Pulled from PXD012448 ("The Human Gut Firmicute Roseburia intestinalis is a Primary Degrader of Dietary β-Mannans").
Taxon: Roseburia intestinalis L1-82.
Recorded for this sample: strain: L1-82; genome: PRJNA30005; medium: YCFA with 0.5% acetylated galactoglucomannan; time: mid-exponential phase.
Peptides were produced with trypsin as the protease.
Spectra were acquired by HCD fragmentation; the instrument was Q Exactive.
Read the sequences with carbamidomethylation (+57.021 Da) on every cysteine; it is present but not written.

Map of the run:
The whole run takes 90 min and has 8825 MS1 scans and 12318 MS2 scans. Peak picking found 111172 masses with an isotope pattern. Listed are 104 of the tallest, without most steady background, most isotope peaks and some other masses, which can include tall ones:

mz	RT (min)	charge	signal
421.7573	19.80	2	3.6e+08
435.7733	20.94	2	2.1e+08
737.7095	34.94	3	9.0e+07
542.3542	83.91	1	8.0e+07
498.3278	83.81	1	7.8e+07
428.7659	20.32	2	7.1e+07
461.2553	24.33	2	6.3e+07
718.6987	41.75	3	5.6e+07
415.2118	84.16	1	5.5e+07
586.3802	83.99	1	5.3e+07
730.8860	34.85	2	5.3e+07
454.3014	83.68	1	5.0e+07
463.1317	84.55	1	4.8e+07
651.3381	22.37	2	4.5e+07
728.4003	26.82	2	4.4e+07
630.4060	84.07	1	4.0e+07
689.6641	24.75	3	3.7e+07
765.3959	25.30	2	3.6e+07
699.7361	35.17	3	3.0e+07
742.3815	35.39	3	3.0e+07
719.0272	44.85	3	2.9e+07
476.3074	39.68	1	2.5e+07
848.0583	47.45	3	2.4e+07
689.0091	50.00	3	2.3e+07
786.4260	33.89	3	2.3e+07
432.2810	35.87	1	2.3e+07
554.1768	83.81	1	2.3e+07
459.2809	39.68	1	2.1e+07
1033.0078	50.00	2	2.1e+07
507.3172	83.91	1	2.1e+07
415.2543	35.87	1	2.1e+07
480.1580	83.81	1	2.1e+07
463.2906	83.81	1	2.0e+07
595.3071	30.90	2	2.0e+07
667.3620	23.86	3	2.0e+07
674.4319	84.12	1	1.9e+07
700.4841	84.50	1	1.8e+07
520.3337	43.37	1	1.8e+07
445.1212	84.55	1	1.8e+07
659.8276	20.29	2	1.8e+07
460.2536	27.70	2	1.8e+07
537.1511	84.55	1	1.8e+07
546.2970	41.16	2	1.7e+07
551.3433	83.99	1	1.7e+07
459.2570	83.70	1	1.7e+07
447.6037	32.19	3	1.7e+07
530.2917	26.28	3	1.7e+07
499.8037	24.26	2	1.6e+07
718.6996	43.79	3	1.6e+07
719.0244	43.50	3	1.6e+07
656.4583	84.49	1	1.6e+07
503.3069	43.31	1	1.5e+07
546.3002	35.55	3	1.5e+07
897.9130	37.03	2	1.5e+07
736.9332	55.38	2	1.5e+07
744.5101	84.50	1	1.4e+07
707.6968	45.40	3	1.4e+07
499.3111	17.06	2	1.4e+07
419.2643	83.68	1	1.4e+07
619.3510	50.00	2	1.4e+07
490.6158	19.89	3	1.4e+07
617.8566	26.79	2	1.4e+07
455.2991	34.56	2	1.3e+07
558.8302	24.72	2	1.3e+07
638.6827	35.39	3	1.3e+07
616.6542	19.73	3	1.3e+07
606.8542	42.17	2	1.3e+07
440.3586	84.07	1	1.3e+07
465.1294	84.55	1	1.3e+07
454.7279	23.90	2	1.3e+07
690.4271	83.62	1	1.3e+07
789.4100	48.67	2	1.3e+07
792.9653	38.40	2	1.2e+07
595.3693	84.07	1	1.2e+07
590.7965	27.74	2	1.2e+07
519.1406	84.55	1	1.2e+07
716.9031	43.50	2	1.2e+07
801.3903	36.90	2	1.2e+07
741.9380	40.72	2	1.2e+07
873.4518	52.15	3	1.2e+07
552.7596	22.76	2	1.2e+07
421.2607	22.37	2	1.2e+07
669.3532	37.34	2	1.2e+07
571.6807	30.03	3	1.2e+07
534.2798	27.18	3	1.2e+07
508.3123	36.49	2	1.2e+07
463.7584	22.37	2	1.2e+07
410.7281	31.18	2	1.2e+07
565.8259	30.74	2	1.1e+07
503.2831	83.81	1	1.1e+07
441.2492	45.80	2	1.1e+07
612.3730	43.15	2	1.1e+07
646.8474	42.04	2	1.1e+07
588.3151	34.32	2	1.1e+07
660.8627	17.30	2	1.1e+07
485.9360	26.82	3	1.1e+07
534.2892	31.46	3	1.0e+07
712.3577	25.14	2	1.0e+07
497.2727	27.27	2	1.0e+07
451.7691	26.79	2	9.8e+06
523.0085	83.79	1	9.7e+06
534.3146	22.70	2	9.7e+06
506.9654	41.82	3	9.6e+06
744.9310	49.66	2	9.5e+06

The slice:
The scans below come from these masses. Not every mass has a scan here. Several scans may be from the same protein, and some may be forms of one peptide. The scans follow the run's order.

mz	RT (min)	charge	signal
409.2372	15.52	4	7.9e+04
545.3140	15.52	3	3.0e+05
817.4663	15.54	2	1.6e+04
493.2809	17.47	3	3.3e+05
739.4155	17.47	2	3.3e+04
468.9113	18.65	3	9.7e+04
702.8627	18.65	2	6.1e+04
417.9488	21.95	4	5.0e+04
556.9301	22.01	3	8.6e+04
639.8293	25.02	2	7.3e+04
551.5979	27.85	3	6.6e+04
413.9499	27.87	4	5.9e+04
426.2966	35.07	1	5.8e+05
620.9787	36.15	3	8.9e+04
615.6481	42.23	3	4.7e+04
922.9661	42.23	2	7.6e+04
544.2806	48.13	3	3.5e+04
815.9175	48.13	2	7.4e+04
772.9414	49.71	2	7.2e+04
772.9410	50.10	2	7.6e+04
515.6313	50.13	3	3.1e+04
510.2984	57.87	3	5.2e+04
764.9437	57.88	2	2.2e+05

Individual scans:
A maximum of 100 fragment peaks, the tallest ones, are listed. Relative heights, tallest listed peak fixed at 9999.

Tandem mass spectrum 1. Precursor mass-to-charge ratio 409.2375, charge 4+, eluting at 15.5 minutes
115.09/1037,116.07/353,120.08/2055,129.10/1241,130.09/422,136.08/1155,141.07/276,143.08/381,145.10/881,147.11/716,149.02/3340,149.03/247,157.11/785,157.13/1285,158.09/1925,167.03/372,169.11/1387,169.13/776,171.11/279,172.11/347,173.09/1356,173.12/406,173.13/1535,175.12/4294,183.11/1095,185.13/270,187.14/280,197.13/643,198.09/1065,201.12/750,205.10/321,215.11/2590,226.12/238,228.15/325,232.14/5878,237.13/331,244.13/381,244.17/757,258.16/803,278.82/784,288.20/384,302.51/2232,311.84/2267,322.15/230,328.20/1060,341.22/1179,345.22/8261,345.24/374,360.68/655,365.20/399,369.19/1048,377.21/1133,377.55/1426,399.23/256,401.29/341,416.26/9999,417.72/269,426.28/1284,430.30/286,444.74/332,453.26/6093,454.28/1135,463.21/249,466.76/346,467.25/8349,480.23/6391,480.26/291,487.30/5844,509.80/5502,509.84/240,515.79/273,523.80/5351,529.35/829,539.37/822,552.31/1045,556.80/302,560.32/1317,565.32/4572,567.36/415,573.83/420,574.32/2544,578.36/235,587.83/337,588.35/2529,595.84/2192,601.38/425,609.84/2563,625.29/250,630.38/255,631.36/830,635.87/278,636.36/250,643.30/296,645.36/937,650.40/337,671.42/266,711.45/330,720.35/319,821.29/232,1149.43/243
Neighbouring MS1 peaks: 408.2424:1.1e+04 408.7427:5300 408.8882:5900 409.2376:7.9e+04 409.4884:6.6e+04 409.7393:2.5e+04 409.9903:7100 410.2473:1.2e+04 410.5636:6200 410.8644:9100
Proposed peptides:
1) RAHDTRPVITAALGR [0.99]
Source protein: 33 kDa chaperonin (hslO, C7G677)
Fragment matches:
int(AA-CO) 115.09
int(AA) 143.08
int(TA-CO) 145.10
y1-H2O 157.11
int(AL-CO) 157.13
y1-NH3 158.09
int(PV-CO) 169.13
int(LG) 171.11
int(TA) 173.09
y3^2 173.12
y1 175.12
b3^2 183.11
int(AL) 185.13
int(PV) 197.13
y2-NH3 215.11
int(TAA-H2O) 226.12
b2 228.15
y2 232.14
int(TAA) 244.13
int(TR) 258.16
b7^3 278.82
b8^3 311.84
y3-NH3 328.20
y3 345.22
b6-NH3^2 360.68
b3 365.20
b6^2 369.19
y4-NH3 399.23
y4 416.26
b7^2 417.72
int(TRPV) 454.28
b4-NH3 463.21
b8^2 467.25
b4 480.23
y5 487.30
b9^2 523.80
b10-H2O^2 565.32
b10^2 574.32
y6 588.35
b11^2 609.84
b12-H2O^2 636.36
b12^2 645.36
b6-NH3 720.35

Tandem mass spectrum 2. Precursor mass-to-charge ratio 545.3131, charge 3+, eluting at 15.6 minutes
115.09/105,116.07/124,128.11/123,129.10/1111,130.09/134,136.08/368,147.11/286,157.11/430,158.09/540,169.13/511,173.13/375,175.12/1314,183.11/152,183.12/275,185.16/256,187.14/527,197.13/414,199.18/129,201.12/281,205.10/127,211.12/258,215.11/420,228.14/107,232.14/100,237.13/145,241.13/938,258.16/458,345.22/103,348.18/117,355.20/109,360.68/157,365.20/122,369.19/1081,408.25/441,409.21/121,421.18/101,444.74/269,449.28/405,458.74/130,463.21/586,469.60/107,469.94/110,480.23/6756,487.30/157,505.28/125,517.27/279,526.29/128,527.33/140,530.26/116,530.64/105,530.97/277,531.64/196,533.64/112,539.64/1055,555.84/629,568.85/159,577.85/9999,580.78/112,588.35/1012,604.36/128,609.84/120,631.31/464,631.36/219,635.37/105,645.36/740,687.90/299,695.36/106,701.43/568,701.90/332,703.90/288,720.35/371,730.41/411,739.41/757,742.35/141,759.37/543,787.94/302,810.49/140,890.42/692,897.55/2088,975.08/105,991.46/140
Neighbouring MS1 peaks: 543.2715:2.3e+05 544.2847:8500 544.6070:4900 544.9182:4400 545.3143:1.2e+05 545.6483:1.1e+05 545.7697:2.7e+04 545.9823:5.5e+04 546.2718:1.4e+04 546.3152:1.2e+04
The same neutral mass as scan 1, in a different charge state and at about the same time. Recurring here: scan 1's b6^2, b11^2, b12^2, y1, y2, y3, y5 and y6.
Proposed peptides:
1) RAHDTRPVITAALGR [0.99]
Source protein: 33 kDa chaperonin (hslO, C7G677)
Fragment matches:
y1-H2O 157.11
y1-NH3 158.09
int(PV-CO) 169.13
y1 175.12
int(PV) 197.13
b2-NH3 211.12
y2-NH3 215.11
b2 228.14
y2 232.14
int(TR) 258.16
y3 345.22
b3-NH3 348.18
b6-NH3^2 360.68
b3 365.20
b6^2 369.19
b7-NH3^2 409.21
y9^2 449.28
b8-NH3^2 458.74
b4-NH3 463.21
y13^3 469.60
y13^3 13C 469.94
b4 480.23
y5 487.30
y10^2 527.33
precursor-NH3^3 539.64
y11-H2O^2 568.85
y11^2 577.85
y6 588.35
b11^2 609.84
y12^2 635.37
b12^2 645.36
y7 701.43
b13^2 701.90
y13^2 703.90
b6-NH3 720.35
b14^2 730.41
y14^2 739.41
y9 897.55

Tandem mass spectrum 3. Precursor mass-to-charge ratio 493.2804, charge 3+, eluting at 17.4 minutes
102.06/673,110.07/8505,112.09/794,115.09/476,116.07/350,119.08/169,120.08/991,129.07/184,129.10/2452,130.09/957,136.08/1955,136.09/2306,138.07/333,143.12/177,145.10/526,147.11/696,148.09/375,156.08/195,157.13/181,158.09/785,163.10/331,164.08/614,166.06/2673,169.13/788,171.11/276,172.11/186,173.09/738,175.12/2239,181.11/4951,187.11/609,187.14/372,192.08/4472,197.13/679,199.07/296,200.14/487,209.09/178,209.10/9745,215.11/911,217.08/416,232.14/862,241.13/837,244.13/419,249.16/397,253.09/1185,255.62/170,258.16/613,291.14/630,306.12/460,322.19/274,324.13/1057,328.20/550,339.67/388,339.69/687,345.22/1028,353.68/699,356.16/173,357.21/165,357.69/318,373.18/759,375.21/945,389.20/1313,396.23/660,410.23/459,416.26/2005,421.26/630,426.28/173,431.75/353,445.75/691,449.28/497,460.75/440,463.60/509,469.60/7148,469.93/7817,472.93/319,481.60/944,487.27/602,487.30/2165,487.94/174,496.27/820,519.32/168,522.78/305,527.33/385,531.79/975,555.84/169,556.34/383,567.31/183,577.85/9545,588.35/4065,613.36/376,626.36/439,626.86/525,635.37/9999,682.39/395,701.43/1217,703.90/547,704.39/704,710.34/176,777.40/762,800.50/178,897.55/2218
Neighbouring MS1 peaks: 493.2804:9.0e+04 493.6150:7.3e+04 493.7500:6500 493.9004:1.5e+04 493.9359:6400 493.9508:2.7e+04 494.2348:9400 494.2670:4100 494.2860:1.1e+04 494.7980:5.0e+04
Relative to scan 2, the neutral mass is about 156.10 Da lighter. Recurring here: scan 2's y7, y9, y9^2, y10^2, y11^2, y12^2, y13^2 and y13^3. Shifted by that mass, divided by the ion's charge: scan 2's b3 to 209.10 (b2 here), b4 to 324.13 (b3 here), b6^2 to 291.14 (b5^2 here), b11^2 to 531.79 (b10^2 here), b12^2 to 567.31 (b11^2 here).
Proposed peptides:
1) AHDTRPVITAALGR [0.99]
Source protein: 33 kDa chaperonin (hslO, C7G677)
Fragment matches:
H immonium 110.07
R-NH3 immonium 112.09
int(LG-CO) 143.12
int(TA-CO) 145.10
y1-NH3 158.09
int(PV-CO) 169.13
int(LG) 171.11
int(TA) 173.09
y1 175.12
a2 181.11
int(PV) 197.13
int(DT-H2O) 199.07
b2 209.10
y2-NH3 215.11
int(DT) 217.08
y2 232.14
int(TAA) 244.13
int(HD) 253.09
int(TR) 258.16
b5^2 291.14
b3-H2O 306.12
b3 324.13
y3-NH3 328.20
b6^2 339.67
y3 345.22
int(ITAA) 357.21
int(DTR) 373.18
b7^2 389.20
y4 416.26
b8^2 445.75
y9^2 449.28
y13^3 469.60
y13^3 13C 469.93
b9-H2O^2 487.27
y5 487.30
b9^2 496.27
b10-H2O^2 522.78
y10^2 527.33
b10^2 531.79
b11^2 567.31
y11^2 577.85
y6 588.35
y12-H2O^2 626.36
y12-H2O^2 13C 626.86
y12^2 635.37
y7 701.43
y13^2 703.90
y13^2 13C 704.39
b7 777.40
y8 800.50
y9 897.55

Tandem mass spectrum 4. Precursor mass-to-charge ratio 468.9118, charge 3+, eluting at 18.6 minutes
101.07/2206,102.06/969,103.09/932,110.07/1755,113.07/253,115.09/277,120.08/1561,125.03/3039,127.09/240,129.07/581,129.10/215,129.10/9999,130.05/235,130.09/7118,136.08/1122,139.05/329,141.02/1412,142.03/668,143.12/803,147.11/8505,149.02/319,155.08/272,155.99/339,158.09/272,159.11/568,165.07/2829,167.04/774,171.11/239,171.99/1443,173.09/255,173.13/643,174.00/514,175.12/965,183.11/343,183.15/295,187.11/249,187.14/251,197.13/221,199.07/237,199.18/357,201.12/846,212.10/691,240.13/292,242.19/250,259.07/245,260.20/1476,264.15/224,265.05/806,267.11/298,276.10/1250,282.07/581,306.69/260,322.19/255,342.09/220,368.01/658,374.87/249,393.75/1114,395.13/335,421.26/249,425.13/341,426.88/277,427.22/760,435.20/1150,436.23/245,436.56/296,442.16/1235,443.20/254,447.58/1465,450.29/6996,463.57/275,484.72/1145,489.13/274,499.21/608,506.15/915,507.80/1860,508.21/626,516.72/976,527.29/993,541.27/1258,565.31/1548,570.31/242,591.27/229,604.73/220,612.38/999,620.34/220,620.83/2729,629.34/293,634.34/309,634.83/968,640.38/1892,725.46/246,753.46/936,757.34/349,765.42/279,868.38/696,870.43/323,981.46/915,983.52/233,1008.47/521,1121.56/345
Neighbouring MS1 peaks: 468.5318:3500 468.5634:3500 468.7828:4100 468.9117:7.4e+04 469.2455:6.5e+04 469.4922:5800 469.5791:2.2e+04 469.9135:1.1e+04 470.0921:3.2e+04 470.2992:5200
Proposed peptides:
1) M[Oxidation]QDDIREQLIK [0.99]
Source protein: Uncharacterized protein (RIL182_01380, C7GFP1)
Fragment matches:
Q immonium 101.07
E immonium 102.06
y1-H2O 129.10
y1-NH3 130.09
y1 147.11
y3^2 187.14
b2-CH4SO 212.10
y2-H2O 242.19
b2-NH3 259.07
y2 260.20
b2 276.10
y6^2 393.75
b4-CH4SO 442.16
precursor-CH4SO^3 447.58
y7^2 450.29
b4-NH3 489.13
b4 506.15
y8^2 507.80
b8-NH3^2 508.21
b8^2 516.72
int(IREQ) 527.29
y9^2 565.31
y10-H2O^2 620.34
y10-NH3^2 620.83
y10^2 629.34

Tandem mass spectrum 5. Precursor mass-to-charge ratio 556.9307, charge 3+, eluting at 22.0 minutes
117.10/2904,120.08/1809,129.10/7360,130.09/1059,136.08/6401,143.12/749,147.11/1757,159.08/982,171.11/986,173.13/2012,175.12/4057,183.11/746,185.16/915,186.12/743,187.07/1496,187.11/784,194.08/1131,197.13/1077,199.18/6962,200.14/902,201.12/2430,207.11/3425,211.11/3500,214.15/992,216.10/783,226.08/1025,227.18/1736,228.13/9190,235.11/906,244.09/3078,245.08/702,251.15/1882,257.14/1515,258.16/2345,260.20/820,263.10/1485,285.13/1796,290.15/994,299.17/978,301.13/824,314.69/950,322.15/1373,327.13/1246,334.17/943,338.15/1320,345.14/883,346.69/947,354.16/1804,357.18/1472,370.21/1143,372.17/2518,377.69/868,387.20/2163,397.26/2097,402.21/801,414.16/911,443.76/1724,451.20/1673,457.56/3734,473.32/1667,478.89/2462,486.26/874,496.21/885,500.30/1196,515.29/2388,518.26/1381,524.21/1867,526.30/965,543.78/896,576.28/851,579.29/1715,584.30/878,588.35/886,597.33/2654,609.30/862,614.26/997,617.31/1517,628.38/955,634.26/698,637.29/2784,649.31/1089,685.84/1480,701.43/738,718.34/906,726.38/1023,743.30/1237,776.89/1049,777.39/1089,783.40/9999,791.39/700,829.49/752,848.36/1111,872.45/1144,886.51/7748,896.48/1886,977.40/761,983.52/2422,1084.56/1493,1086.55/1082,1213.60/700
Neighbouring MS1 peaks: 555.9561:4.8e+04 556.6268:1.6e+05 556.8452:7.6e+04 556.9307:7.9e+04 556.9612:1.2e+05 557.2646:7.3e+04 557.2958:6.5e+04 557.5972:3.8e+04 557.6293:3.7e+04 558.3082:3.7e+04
Proposed peptides:
1) AYHFDVDELKEM[Oxidation]R [0.99]
Source protein: 33 kDa chaperonin (hslO, C7G677)
Fragment matches:
F immonium 120.08
Y immonium 136.08
y1 175.12
a2 207.11
b2 235.11
y2-CH4SO 258.16
y4^2 290.15
y5-CH4SO^2 314.69
y2 322.15
y5^2 346.69
b3-H2O 354.16
b3 372.17
y3-CH4SO 387.20
y6-H2O^2 402.21
y3 451.20
y11^3 478.89
y8-CH4SO^2 486.26
y4-CH4SO 515.29
y8^2 518.26
y4 579.29
y10-CH4SO^2 617.31
y5-CH4SO 628.38
b5 634.26
y10^2 649.31
b7 848.36
y7-CH4SO 872.45
b8 977.40
Further peaks fit a co-eluting peptide: LIGGALDGLKR/2 at m/z 556.84, with b2 227.18, y4 473.32, y5 588.35, y6 701.43, y8 829.49, y9 886.51

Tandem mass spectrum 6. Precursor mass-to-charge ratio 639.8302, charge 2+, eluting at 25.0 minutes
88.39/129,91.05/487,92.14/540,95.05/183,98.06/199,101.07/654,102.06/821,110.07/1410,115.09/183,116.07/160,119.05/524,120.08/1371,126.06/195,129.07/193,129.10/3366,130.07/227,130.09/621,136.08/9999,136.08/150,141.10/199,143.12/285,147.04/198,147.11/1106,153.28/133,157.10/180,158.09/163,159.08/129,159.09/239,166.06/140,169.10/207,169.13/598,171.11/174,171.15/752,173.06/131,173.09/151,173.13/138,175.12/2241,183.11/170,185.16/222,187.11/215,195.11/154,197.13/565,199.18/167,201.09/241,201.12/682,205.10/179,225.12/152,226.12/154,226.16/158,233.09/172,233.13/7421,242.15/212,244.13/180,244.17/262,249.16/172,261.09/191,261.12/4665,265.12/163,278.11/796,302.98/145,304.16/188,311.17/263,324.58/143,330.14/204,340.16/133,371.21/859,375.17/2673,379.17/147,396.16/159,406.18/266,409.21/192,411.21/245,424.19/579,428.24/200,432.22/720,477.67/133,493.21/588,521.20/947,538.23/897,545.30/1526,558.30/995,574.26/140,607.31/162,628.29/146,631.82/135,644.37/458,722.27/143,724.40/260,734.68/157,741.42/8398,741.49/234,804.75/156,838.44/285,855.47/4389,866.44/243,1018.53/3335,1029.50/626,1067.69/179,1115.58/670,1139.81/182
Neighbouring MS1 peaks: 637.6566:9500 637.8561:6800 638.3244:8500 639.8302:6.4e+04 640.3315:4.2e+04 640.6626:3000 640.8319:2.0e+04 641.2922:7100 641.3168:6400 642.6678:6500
Proposed peptides:
1) YPYNPVLQER [0.99]
Source protein: Uncharacterized protein (RIL182_00287, C7GHQ1)
Fragment matches:
Q immonium 101.07
E immonium 102.06
Y immonium 136.08
y1-NH3 158.09
int(PV-CO) 169.13
y1 175.12
int(PV) 197.13
a2 233.13
int(LQ) 242.15
b2 261.12
int(YN) 278.11
y2 304.16
int(NPV) 311.17
y6^2 371.21
int(PYN) 375.17
b3-H2O 406.18
b3 424.19
y7^2 428.24
y3 432.22
b4-NH3 521.20
b4 538.23
y4 545.30
y9^2 558.30
y5 644.37
y6-NH3 724.40
y6 741.42
y7-NH3 838.44
y7 855.47
y8 1018.53
y9 1115.58

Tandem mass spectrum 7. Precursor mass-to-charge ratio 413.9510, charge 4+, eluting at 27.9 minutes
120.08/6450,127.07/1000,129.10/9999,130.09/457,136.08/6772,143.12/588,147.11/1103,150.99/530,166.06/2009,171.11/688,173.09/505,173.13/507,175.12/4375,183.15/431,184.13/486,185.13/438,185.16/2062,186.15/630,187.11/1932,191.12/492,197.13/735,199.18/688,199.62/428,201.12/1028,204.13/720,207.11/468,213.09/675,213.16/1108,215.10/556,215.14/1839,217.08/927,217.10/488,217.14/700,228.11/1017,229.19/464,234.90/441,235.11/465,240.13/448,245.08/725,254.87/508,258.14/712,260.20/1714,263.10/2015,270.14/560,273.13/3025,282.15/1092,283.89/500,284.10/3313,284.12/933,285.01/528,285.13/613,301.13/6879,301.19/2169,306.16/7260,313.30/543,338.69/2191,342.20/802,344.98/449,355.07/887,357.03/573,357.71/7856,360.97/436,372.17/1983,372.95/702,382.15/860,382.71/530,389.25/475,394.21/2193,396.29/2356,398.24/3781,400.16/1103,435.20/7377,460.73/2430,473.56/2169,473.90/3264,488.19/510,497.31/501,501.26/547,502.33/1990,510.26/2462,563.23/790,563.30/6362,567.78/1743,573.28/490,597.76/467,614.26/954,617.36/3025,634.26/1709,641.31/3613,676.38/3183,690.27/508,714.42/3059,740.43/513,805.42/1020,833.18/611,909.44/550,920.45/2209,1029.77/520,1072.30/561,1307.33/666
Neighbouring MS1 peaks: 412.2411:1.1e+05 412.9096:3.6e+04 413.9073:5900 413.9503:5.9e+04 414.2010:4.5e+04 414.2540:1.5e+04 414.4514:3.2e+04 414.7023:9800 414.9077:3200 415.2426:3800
Compared with scan 5, this peptide measures about 16.00 Da lighter. The peaks in common include scan 5's b2, b3, b5 and y1. Moved by the same mass, divided by the ion's charge: scan 5's y2 to 306.16, y3 to 435.20, y4 to 563.30, y4^2 to 282.15, y5^2 to 338.69.
Proposed peptides:
1) AYHFDVDELKEMR [0.99]
Source protein: 33 kDa chaperonin (hslO, C7G677)
Fragment matches:
F immonium 120.08
Y immonium 136.08
y1 175.12
int(DV-CO) 187.11
a2 207.11
int(DV) 215.10
int(DE-CO) 217.08
b2-H2O 217.10
b2 235.11
int(KE-H2O) 240.13
int(DE) 245.08
int(KE) 258.14
int(FD) 263.10
int(YH-CO) 273.13
y4^2 282.15
int(HF) 285.13
int(YH) 301.13
y2 306.16
y5^2 338.69
b3 372.17
y6-H2O^2 394.21
int(HFD) 400.16
y3 435.20
y7^2 460.73
y11^3 473.56
y11^3 13C 473.90
y8-H2O^2 501.26
y8^2 510.26
int(YHFD) 563.23
y4 563.30
y9^2 567.78
b5 634.26
y10^2 641.31
y5 676.38
y6 805.42
y7 920.45

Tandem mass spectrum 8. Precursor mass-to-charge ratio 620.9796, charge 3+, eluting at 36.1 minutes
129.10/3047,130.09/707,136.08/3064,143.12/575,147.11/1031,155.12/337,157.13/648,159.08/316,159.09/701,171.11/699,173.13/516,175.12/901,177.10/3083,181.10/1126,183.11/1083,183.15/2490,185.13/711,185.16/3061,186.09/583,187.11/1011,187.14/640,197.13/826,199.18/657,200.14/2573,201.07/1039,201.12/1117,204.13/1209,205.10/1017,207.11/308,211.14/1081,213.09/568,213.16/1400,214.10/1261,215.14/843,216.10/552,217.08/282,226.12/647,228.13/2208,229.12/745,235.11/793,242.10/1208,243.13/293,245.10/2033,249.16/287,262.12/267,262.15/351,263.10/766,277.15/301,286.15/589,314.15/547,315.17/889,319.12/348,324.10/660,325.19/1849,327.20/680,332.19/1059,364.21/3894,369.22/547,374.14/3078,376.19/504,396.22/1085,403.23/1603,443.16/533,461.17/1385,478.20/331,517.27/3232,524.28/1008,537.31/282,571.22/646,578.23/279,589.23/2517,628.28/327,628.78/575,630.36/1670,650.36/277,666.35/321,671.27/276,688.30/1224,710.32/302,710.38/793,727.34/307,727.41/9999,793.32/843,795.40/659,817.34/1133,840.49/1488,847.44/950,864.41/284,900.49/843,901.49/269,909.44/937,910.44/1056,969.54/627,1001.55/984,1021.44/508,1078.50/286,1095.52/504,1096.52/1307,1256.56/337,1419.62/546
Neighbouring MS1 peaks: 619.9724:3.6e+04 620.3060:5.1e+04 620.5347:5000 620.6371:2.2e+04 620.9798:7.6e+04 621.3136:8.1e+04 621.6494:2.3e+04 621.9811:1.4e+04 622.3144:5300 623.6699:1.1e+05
Proposed peptides:
1) GFPM[Oxidation]ESQVELPLNAQGK [0.99]
Source protein: 33 kDa chaperonin (hslO, C7G677)
Fragment matches:
y1-H2O 129.10
y1-NH3 130.09
y1 147.11
a2 177.10
y2-NH3 187.11
y2 204.13
b2 205.10
int(NAQ) 314.15
y3-NH3 315.17
int(PLN) 325.19
y3 332.19
y7^2 364.21
int(PM[Oxidation]E) 374.14
int(PLNA) 396.22
y4 403.23
int(PM[Oxidation]ES) 461.17
y5 517.27
int(PLNAQ) 524.28
b5 578.23
int(PM[Oxidation]ESQ) 589.23
y6 630.36
int(PM[Oxidation]ESQV) 688.30
y7-NH3 710.38
y7 727.41
b7 793.32
y8 840.49
y9 969.54
b9 1021.44

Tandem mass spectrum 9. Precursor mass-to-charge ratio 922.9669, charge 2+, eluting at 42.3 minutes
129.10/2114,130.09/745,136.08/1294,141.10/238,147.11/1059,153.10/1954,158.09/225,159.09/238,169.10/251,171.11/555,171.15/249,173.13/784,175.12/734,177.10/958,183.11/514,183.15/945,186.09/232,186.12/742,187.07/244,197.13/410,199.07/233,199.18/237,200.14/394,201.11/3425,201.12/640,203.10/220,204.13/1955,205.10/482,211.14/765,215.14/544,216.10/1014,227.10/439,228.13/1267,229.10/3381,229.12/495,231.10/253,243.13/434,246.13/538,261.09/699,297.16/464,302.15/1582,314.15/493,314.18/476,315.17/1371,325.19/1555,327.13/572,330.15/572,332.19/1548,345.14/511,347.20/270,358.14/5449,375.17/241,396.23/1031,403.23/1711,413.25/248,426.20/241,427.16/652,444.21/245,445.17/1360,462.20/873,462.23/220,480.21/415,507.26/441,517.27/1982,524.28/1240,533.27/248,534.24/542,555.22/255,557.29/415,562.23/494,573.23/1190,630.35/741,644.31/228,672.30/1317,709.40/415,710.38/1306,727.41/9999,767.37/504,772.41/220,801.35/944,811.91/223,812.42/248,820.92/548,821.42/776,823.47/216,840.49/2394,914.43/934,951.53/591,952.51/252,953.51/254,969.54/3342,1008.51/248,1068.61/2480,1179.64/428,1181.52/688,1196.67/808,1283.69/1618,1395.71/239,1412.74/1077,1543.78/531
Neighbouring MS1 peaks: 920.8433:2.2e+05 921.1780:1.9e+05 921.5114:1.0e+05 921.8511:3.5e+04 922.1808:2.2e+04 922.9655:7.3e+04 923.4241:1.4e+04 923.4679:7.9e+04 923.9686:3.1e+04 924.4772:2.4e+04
Relative to scan 8, the neutral mass is about 16.00 Da lighter. Shared peaks include scan 8's y2, y3, y4, y5, y6, y7, y8 and y9. Moved by the same mass: that scan's b5 to 562.23.
Proposed peptides:
1) GFPMESQVELPLNAQGK [0.99]
Source protein: 33 kDa chaperonin (hslO, C7G677)
Fragment matches:
y1-H2O 129.10
y1-NH3 130.09
y1 147.11
int(NA-CO) 158.09
a2 177.10
int(LP-CO) 183.15
int(NA) 186.09
y2-H2O 186.12
int(QV-CO) 200.14
int(PM-CO) 201.11
int(VE-CO) 201.12
y2 204.13
b2 205.10
int(LP) 211.14
int(EL-CO) 215.14
int(SQ) 216.10
int(QV) 228.13
int(PM) 229.10
int(VE) 229.12
int(EL) 243.13
int(ME) 261.09
b3 302.15
int(NAQ) 314.15
y3-H2O 314.18
y3-NH3 315.17
int(PLN) 325.19
int(ESQ-H2O) 327.13
y3 332.19
int(ESQ) 345.14
int(PME) 358.14
int(PLNA) 396.23
y4 403.23
int(ESQV) 444.21
int(PMES) 445.17
y5 517.27
int(PLNAQ) 524.28
a5 534.24
b5 562.23
int(PMESQ) 573.23
y6 630.35
int(PMESQV) 672.30
y7-NH3 710.38
y7 727.41
y15-H2O^2 811.91
y15-H2O^2 13C 812.42
y15^2 820.92
y15^2 13C 821.42
y8-NH3 823.47
y8 840.49
y9-H2O 951.53
y9-NH3 952.51
y9-NH3 13C 953.51
y9 969.54
y10 1068.61
y11-NH3 1179.64
y11 1196.67
y12 1283.69
y13-NH3 1395.71
y13 1412.74
y14 1543.78

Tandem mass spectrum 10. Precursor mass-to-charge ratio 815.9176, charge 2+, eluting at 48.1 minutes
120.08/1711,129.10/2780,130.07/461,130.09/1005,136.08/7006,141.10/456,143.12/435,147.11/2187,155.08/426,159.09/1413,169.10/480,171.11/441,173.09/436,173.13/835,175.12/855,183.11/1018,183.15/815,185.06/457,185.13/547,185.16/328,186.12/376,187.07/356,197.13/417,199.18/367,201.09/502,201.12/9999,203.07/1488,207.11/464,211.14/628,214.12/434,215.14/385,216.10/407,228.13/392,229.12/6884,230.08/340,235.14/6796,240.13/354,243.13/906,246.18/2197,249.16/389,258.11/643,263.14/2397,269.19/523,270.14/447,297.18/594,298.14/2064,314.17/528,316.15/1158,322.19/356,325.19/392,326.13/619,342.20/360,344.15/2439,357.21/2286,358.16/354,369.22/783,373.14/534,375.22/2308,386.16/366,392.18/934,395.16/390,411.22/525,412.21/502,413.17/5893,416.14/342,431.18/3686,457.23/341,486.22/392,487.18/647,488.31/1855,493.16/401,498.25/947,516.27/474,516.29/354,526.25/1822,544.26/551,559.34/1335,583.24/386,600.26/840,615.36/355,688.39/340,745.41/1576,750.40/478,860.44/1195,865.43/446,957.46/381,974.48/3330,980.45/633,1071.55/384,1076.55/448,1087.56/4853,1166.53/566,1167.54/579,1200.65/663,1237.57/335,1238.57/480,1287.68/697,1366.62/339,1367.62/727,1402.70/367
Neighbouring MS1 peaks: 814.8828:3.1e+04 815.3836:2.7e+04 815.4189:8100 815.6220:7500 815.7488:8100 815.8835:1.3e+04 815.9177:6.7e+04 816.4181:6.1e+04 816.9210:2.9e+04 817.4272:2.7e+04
Proposed peptides:
1) DLDSIINDGEAIEVK [0.99]
Source protein: 33 kDa chaperonin (hslO, C7G677)
Fragment matches:
y1-H2O 129.10
y1-NH3 130.09
y1 147.11
int(EA-CO) 173.09
int(DS-H2O) 185.06
int(AI) 185.13
int(GE) 187.07
int(EA) 201.09
a2 201.12
int(DS) 203.07
int(IE-CO) 215.14
int(IN) 228.13
b2 229.12
int(ND) 230.08
int(IE) 243.13
y2 246.18
int(GEA) 258.11
int(EAI) 314.17
a3 316.15
b3-H2O 326.13
int(IEV) 342.20
b3 344.15
y3-H2O 357.21
int(DGEA) 373.14
y3 375.22
b4-H2O 413.17
int(NDGE) 416.14
b4 431.18
y4 488.31
a5 516.27
b5-H2O 526.25
b5 544.26
y5 559.34
y6 688.39
y7 745.41
y8 860.44
y9-NH3 957.46
y9 974.48
y10 1087.56
y11 1200.65
y12 1287.68
y13 1402.70

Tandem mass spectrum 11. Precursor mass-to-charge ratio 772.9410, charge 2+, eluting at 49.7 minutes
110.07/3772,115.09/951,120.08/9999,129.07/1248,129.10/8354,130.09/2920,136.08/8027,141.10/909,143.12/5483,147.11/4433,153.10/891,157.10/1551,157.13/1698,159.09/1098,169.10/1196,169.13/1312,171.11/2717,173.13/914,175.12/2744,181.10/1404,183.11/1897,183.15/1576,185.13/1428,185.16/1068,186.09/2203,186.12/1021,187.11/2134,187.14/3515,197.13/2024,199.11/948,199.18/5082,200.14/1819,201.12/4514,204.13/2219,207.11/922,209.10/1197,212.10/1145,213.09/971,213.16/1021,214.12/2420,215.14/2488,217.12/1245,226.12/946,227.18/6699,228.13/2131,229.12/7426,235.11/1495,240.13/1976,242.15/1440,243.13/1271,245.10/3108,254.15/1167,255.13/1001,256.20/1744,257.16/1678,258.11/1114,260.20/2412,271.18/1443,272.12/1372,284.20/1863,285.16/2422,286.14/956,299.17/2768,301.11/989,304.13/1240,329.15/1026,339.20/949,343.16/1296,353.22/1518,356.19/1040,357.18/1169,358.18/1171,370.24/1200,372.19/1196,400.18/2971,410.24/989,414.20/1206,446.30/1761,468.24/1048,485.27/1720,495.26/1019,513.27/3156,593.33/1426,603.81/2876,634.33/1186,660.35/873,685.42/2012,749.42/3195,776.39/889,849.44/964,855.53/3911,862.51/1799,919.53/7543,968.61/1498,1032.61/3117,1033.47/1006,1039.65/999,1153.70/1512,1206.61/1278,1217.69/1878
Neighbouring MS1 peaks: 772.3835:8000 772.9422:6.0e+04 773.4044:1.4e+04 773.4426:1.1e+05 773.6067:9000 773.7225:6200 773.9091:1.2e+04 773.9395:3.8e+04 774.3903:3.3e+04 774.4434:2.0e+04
Proposed peptides:
1) LDVGGALGLGVM[Oxidation]SVIK [0.99]
Source protein: 33 kDa chaperonin (hslO, C7G677)
Fragment matches:
y1-H2O 129.10
y1-NH3 130.09
y1 147.11
int(GGA) 186.09
a2 201.12
int(VGG) 214.12
int(GLG) 228.13
b2 229.12
int(GAL) 242.15
y2 260.20
int(DVG) 272.12
int(LGL) 284.20
int(VGGA) 285.16
int(GGAL) 299.17
int(GVM[Oxidation]) 304.13
int(DVGG) 329.15
y4 446.30
a6 485.27
b6-H2O 495.26
b6 513.27
y5 593.33
y7-CH4SO 685.42
y7 749.42
y9-CH4SO 855.53
y8 862.51
y9 919.53
y10-CH4SO 968.61
y10 1032.61
y11-CH4SO 1039.65
y13-CH4SO 1153.70
y13 1217.69

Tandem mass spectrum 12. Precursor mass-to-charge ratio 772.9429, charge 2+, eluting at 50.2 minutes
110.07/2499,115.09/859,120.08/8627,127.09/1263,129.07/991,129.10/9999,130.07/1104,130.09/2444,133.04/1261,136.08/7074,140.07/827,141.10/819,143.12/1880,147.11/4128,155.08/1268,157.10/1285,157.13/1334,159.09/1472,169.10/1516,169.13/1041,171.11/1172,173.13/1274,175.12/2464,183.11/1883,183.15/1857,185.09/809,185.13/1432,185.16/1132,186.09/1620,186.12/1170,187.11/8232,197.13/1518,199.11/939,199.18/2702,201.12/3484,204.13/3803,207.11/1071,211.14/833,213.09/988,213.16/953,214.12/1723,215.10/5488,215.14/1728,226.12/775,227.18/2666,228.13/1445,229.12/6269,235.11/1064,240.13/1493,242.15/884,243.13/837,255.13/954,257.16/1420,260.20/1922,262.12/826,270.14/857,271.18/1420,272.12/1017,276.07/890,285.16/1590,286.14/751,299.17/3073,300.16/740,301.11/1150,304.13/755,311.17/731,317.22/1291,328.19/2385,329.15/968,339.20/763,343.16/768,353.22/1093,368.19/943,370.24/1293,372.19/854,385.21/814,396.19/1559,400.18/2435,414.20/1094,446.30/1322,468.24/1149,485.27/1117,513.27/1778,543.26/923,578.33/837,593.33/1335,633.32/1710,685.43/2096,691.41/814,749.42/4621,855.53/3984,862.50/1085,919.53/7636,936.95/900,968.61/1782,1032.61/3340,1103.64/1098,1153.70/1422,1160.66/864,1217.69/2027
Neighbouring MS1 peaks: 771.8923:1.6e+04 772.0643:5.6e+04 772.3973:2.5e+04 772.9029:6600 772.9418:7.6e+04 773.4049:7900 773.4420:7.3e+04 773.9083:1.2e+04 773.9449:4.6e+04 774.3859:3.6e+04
The same precursor as scan 11 and at about the same time. Recurring here: scan 11's y2, y4, y5, y7, y8, y9, y10 and y13.
Proposed peptides:
1) LDVGGALGLGVM[Oxidation]SVIK [0.99]
Source protein: 33 kDa chaperonin (hslO, C7G677)
Fragment matches:
y1-H2O 129.10
y1-NH3 130.09
y1 147.11
int(GGA) 186.09
a2 201.12
int(VGG) 214.12
int(GLG) 228.13
b2 229.12
int(GAL) 242.15
y2 260.20
int(DVG) 272.12
int(VGGA) 285.16
int(GGAL) 299.17
int(GVM[Oxidation]) 304.13
b3 328.19
int(DVGG) 329.15
b4 385.21
y4 446.30
a6 485.27
b6 513.27
y5 593.33
y7-CH4SO 685.43
y7 749.42
y9-CH4SO 855.53
y8 862.50
y9 919.53
y10-CH4SO 968.61
y10 1032.61
y11 1103.64
y13-CH4SO 1153.70
y12 1160.66
y13 1217.69

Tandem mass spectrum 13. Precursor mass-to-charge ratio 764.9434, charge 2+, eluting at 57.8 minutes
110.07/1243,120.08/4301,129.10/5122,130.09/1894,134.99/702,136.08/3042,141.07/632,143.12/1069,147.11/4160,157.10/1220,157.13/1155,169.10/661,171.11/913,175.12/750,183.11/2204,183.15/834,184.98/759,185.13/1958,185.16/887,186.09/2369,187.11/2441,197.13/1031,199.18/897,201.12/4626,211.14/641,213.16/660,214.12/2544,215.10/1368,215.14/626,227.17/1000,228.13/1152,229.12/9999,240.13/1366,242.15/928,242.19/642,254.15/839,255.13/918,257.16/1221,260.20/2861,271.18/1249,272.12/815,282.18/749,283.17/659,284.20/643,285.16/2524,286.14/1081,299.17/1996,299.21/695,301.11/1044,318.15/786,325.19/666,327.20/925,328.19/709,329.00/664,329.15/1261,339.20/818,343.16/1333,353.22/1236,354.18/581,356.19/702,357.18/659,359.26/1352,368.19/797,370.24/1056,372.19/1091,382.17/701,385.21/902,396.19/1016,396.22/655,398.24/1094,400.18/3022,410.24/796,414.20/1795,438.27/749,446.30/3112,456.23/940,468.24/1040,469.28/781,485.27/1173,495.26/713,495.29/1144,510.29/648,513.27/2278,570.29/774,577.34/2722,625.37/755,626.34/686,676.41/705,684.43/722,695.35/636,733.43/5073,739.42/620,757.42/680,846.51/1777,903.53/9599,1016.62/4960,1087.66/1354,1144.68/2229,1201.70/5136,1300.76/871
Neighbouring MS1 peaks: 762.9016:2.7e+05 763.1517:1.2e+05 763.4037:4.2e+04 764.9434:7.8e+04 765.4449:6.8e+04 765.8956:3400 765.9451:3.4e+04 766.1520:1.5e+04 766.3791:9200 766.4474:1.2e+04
Relative to scan 11, the neutral mass is about 16.00 Da lighter. Shared peaks include that scan's b2, b6, y1, y2 and y4. Shifted by that mass: that scan's y5 to 577.34, y7 to 733.43, y8 to 846.51, y9 to 903.53, y10 to 1016.62.
Proposed peptides:
1) LDVGGALGLGVMSVIK [0.99]
Source protein: 33 kDa chaperonin (hslO, C7G677)
Fragment matches:
y1-H2O 129.10
y1-NH3 130.09
int(LG-CO) 143.12
y1 147.11
int(VG) 157.10
int(AL-CO) 157.13
int(SV-H2O) 169.10
int(LG) 171.11
int(AL) 185.13
int(VI-CO) 185.16
int(GGA) 186.09
int(SV) 187.11
a2 201.12
int(VI) 213.16
int(VGG) 214.12
int(DV) 215.10
int(GLG) 228.13
b2 229.12
int(GAL) 242.15
y2-H2O 242.19
y2 260.20
int(DVG) 272.12
int(LGL) 284.20
int(VGGA) 285.16
int(GGAL) 299.17
int(VMS) 318.15
int(GLGV) 327.20
b3 328.19
int(DVGG) 329.15
y3 359.26
b4 385.21
y4 446.30
a6 485.27
b6-H2O 495.26
b6 513.27
y5 577.34
y6 676.41
y7 733.43
y8 846.51
y9 903.53
y10 1016.62
y11 1087.66
y12 1144.68
y13 1201.70
y14 1300.76

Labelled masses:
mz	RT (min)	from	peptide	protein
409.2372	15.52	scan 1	RAHDTRPVITAALGR	hslO
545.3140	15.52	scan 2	RAHDTRPVITAALGR	hslO
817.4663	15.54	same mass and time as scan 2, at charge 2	RAHDTRPVITAALGR	hslO
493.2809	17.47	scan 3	AHDTRPVITAALGR	hslO
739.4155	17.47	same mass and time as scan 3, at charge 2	AHDTRPVITAALGR	hslO
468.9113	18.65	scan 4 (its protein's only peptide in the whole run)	M[Oxidation]QDDIREQLIK	Uncharacterized protein (C7GFP1) (rests on one peptide)
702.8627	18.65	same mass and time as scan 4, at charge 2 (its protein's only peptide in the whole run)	M[Oxidation]QDDIREQLIK	Uncharacterized protein (C7GFP1) (rests on one peptide)
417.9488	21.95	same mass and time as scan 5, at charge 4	AYHFDVDELKEM[Oxidation]R	hslO
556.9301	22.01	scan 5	AYHFDVDELKEM[Oxidation]R	hslO
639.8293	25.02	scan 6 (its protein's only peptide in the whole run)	YPYNPVLQER	Uncharacterized protein (C7GHQ1) (rests on one peptide)
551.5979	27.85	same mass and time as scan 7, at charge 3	AYHFDVDELKEMR	hslO
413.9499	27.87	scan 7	AYHFDVDELKEMR	hslO
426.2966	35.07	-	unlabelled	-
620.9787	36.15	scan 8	GFPM[Oxidation]ESQVELPLNAQGK	hslO
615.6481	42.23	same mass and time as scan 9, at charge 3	GFPMESQVELPLNAQGK	hslO
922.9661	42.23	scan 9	GFPMESQVELPLNAQGK	hslO
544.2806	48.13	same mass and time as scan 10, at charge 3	DLDSIINDGEAIEVK	hslO
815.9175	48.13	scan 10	DLDSIINDGEAIEVK	hslO
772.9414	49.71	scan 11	LDVGGALGLGVM[Oxidation]SVIK	hslO
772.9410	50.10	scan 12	LDVGGALGLGVM[Oxidation]SVIK	hslO
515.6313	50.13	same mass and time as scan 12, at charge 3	LDVGGALGLGVM[Oxidation]SVIK	hslO
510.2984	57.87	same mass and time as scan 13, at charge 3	LDVGGALGLGVMSVIK	hslO
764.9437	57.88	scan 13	LDVGGALGLGVMSVIK	hslO

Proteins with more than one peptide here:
- Scans 1, 2, 3, 5, 7, 8, 9, 10, 11, 12 and 13: 6 peptides of 33 kDa chaperonin (hslO, C7G677). These scans cover residues 31-45, 89-121, 255-269 and 276-288 of its 291 residues.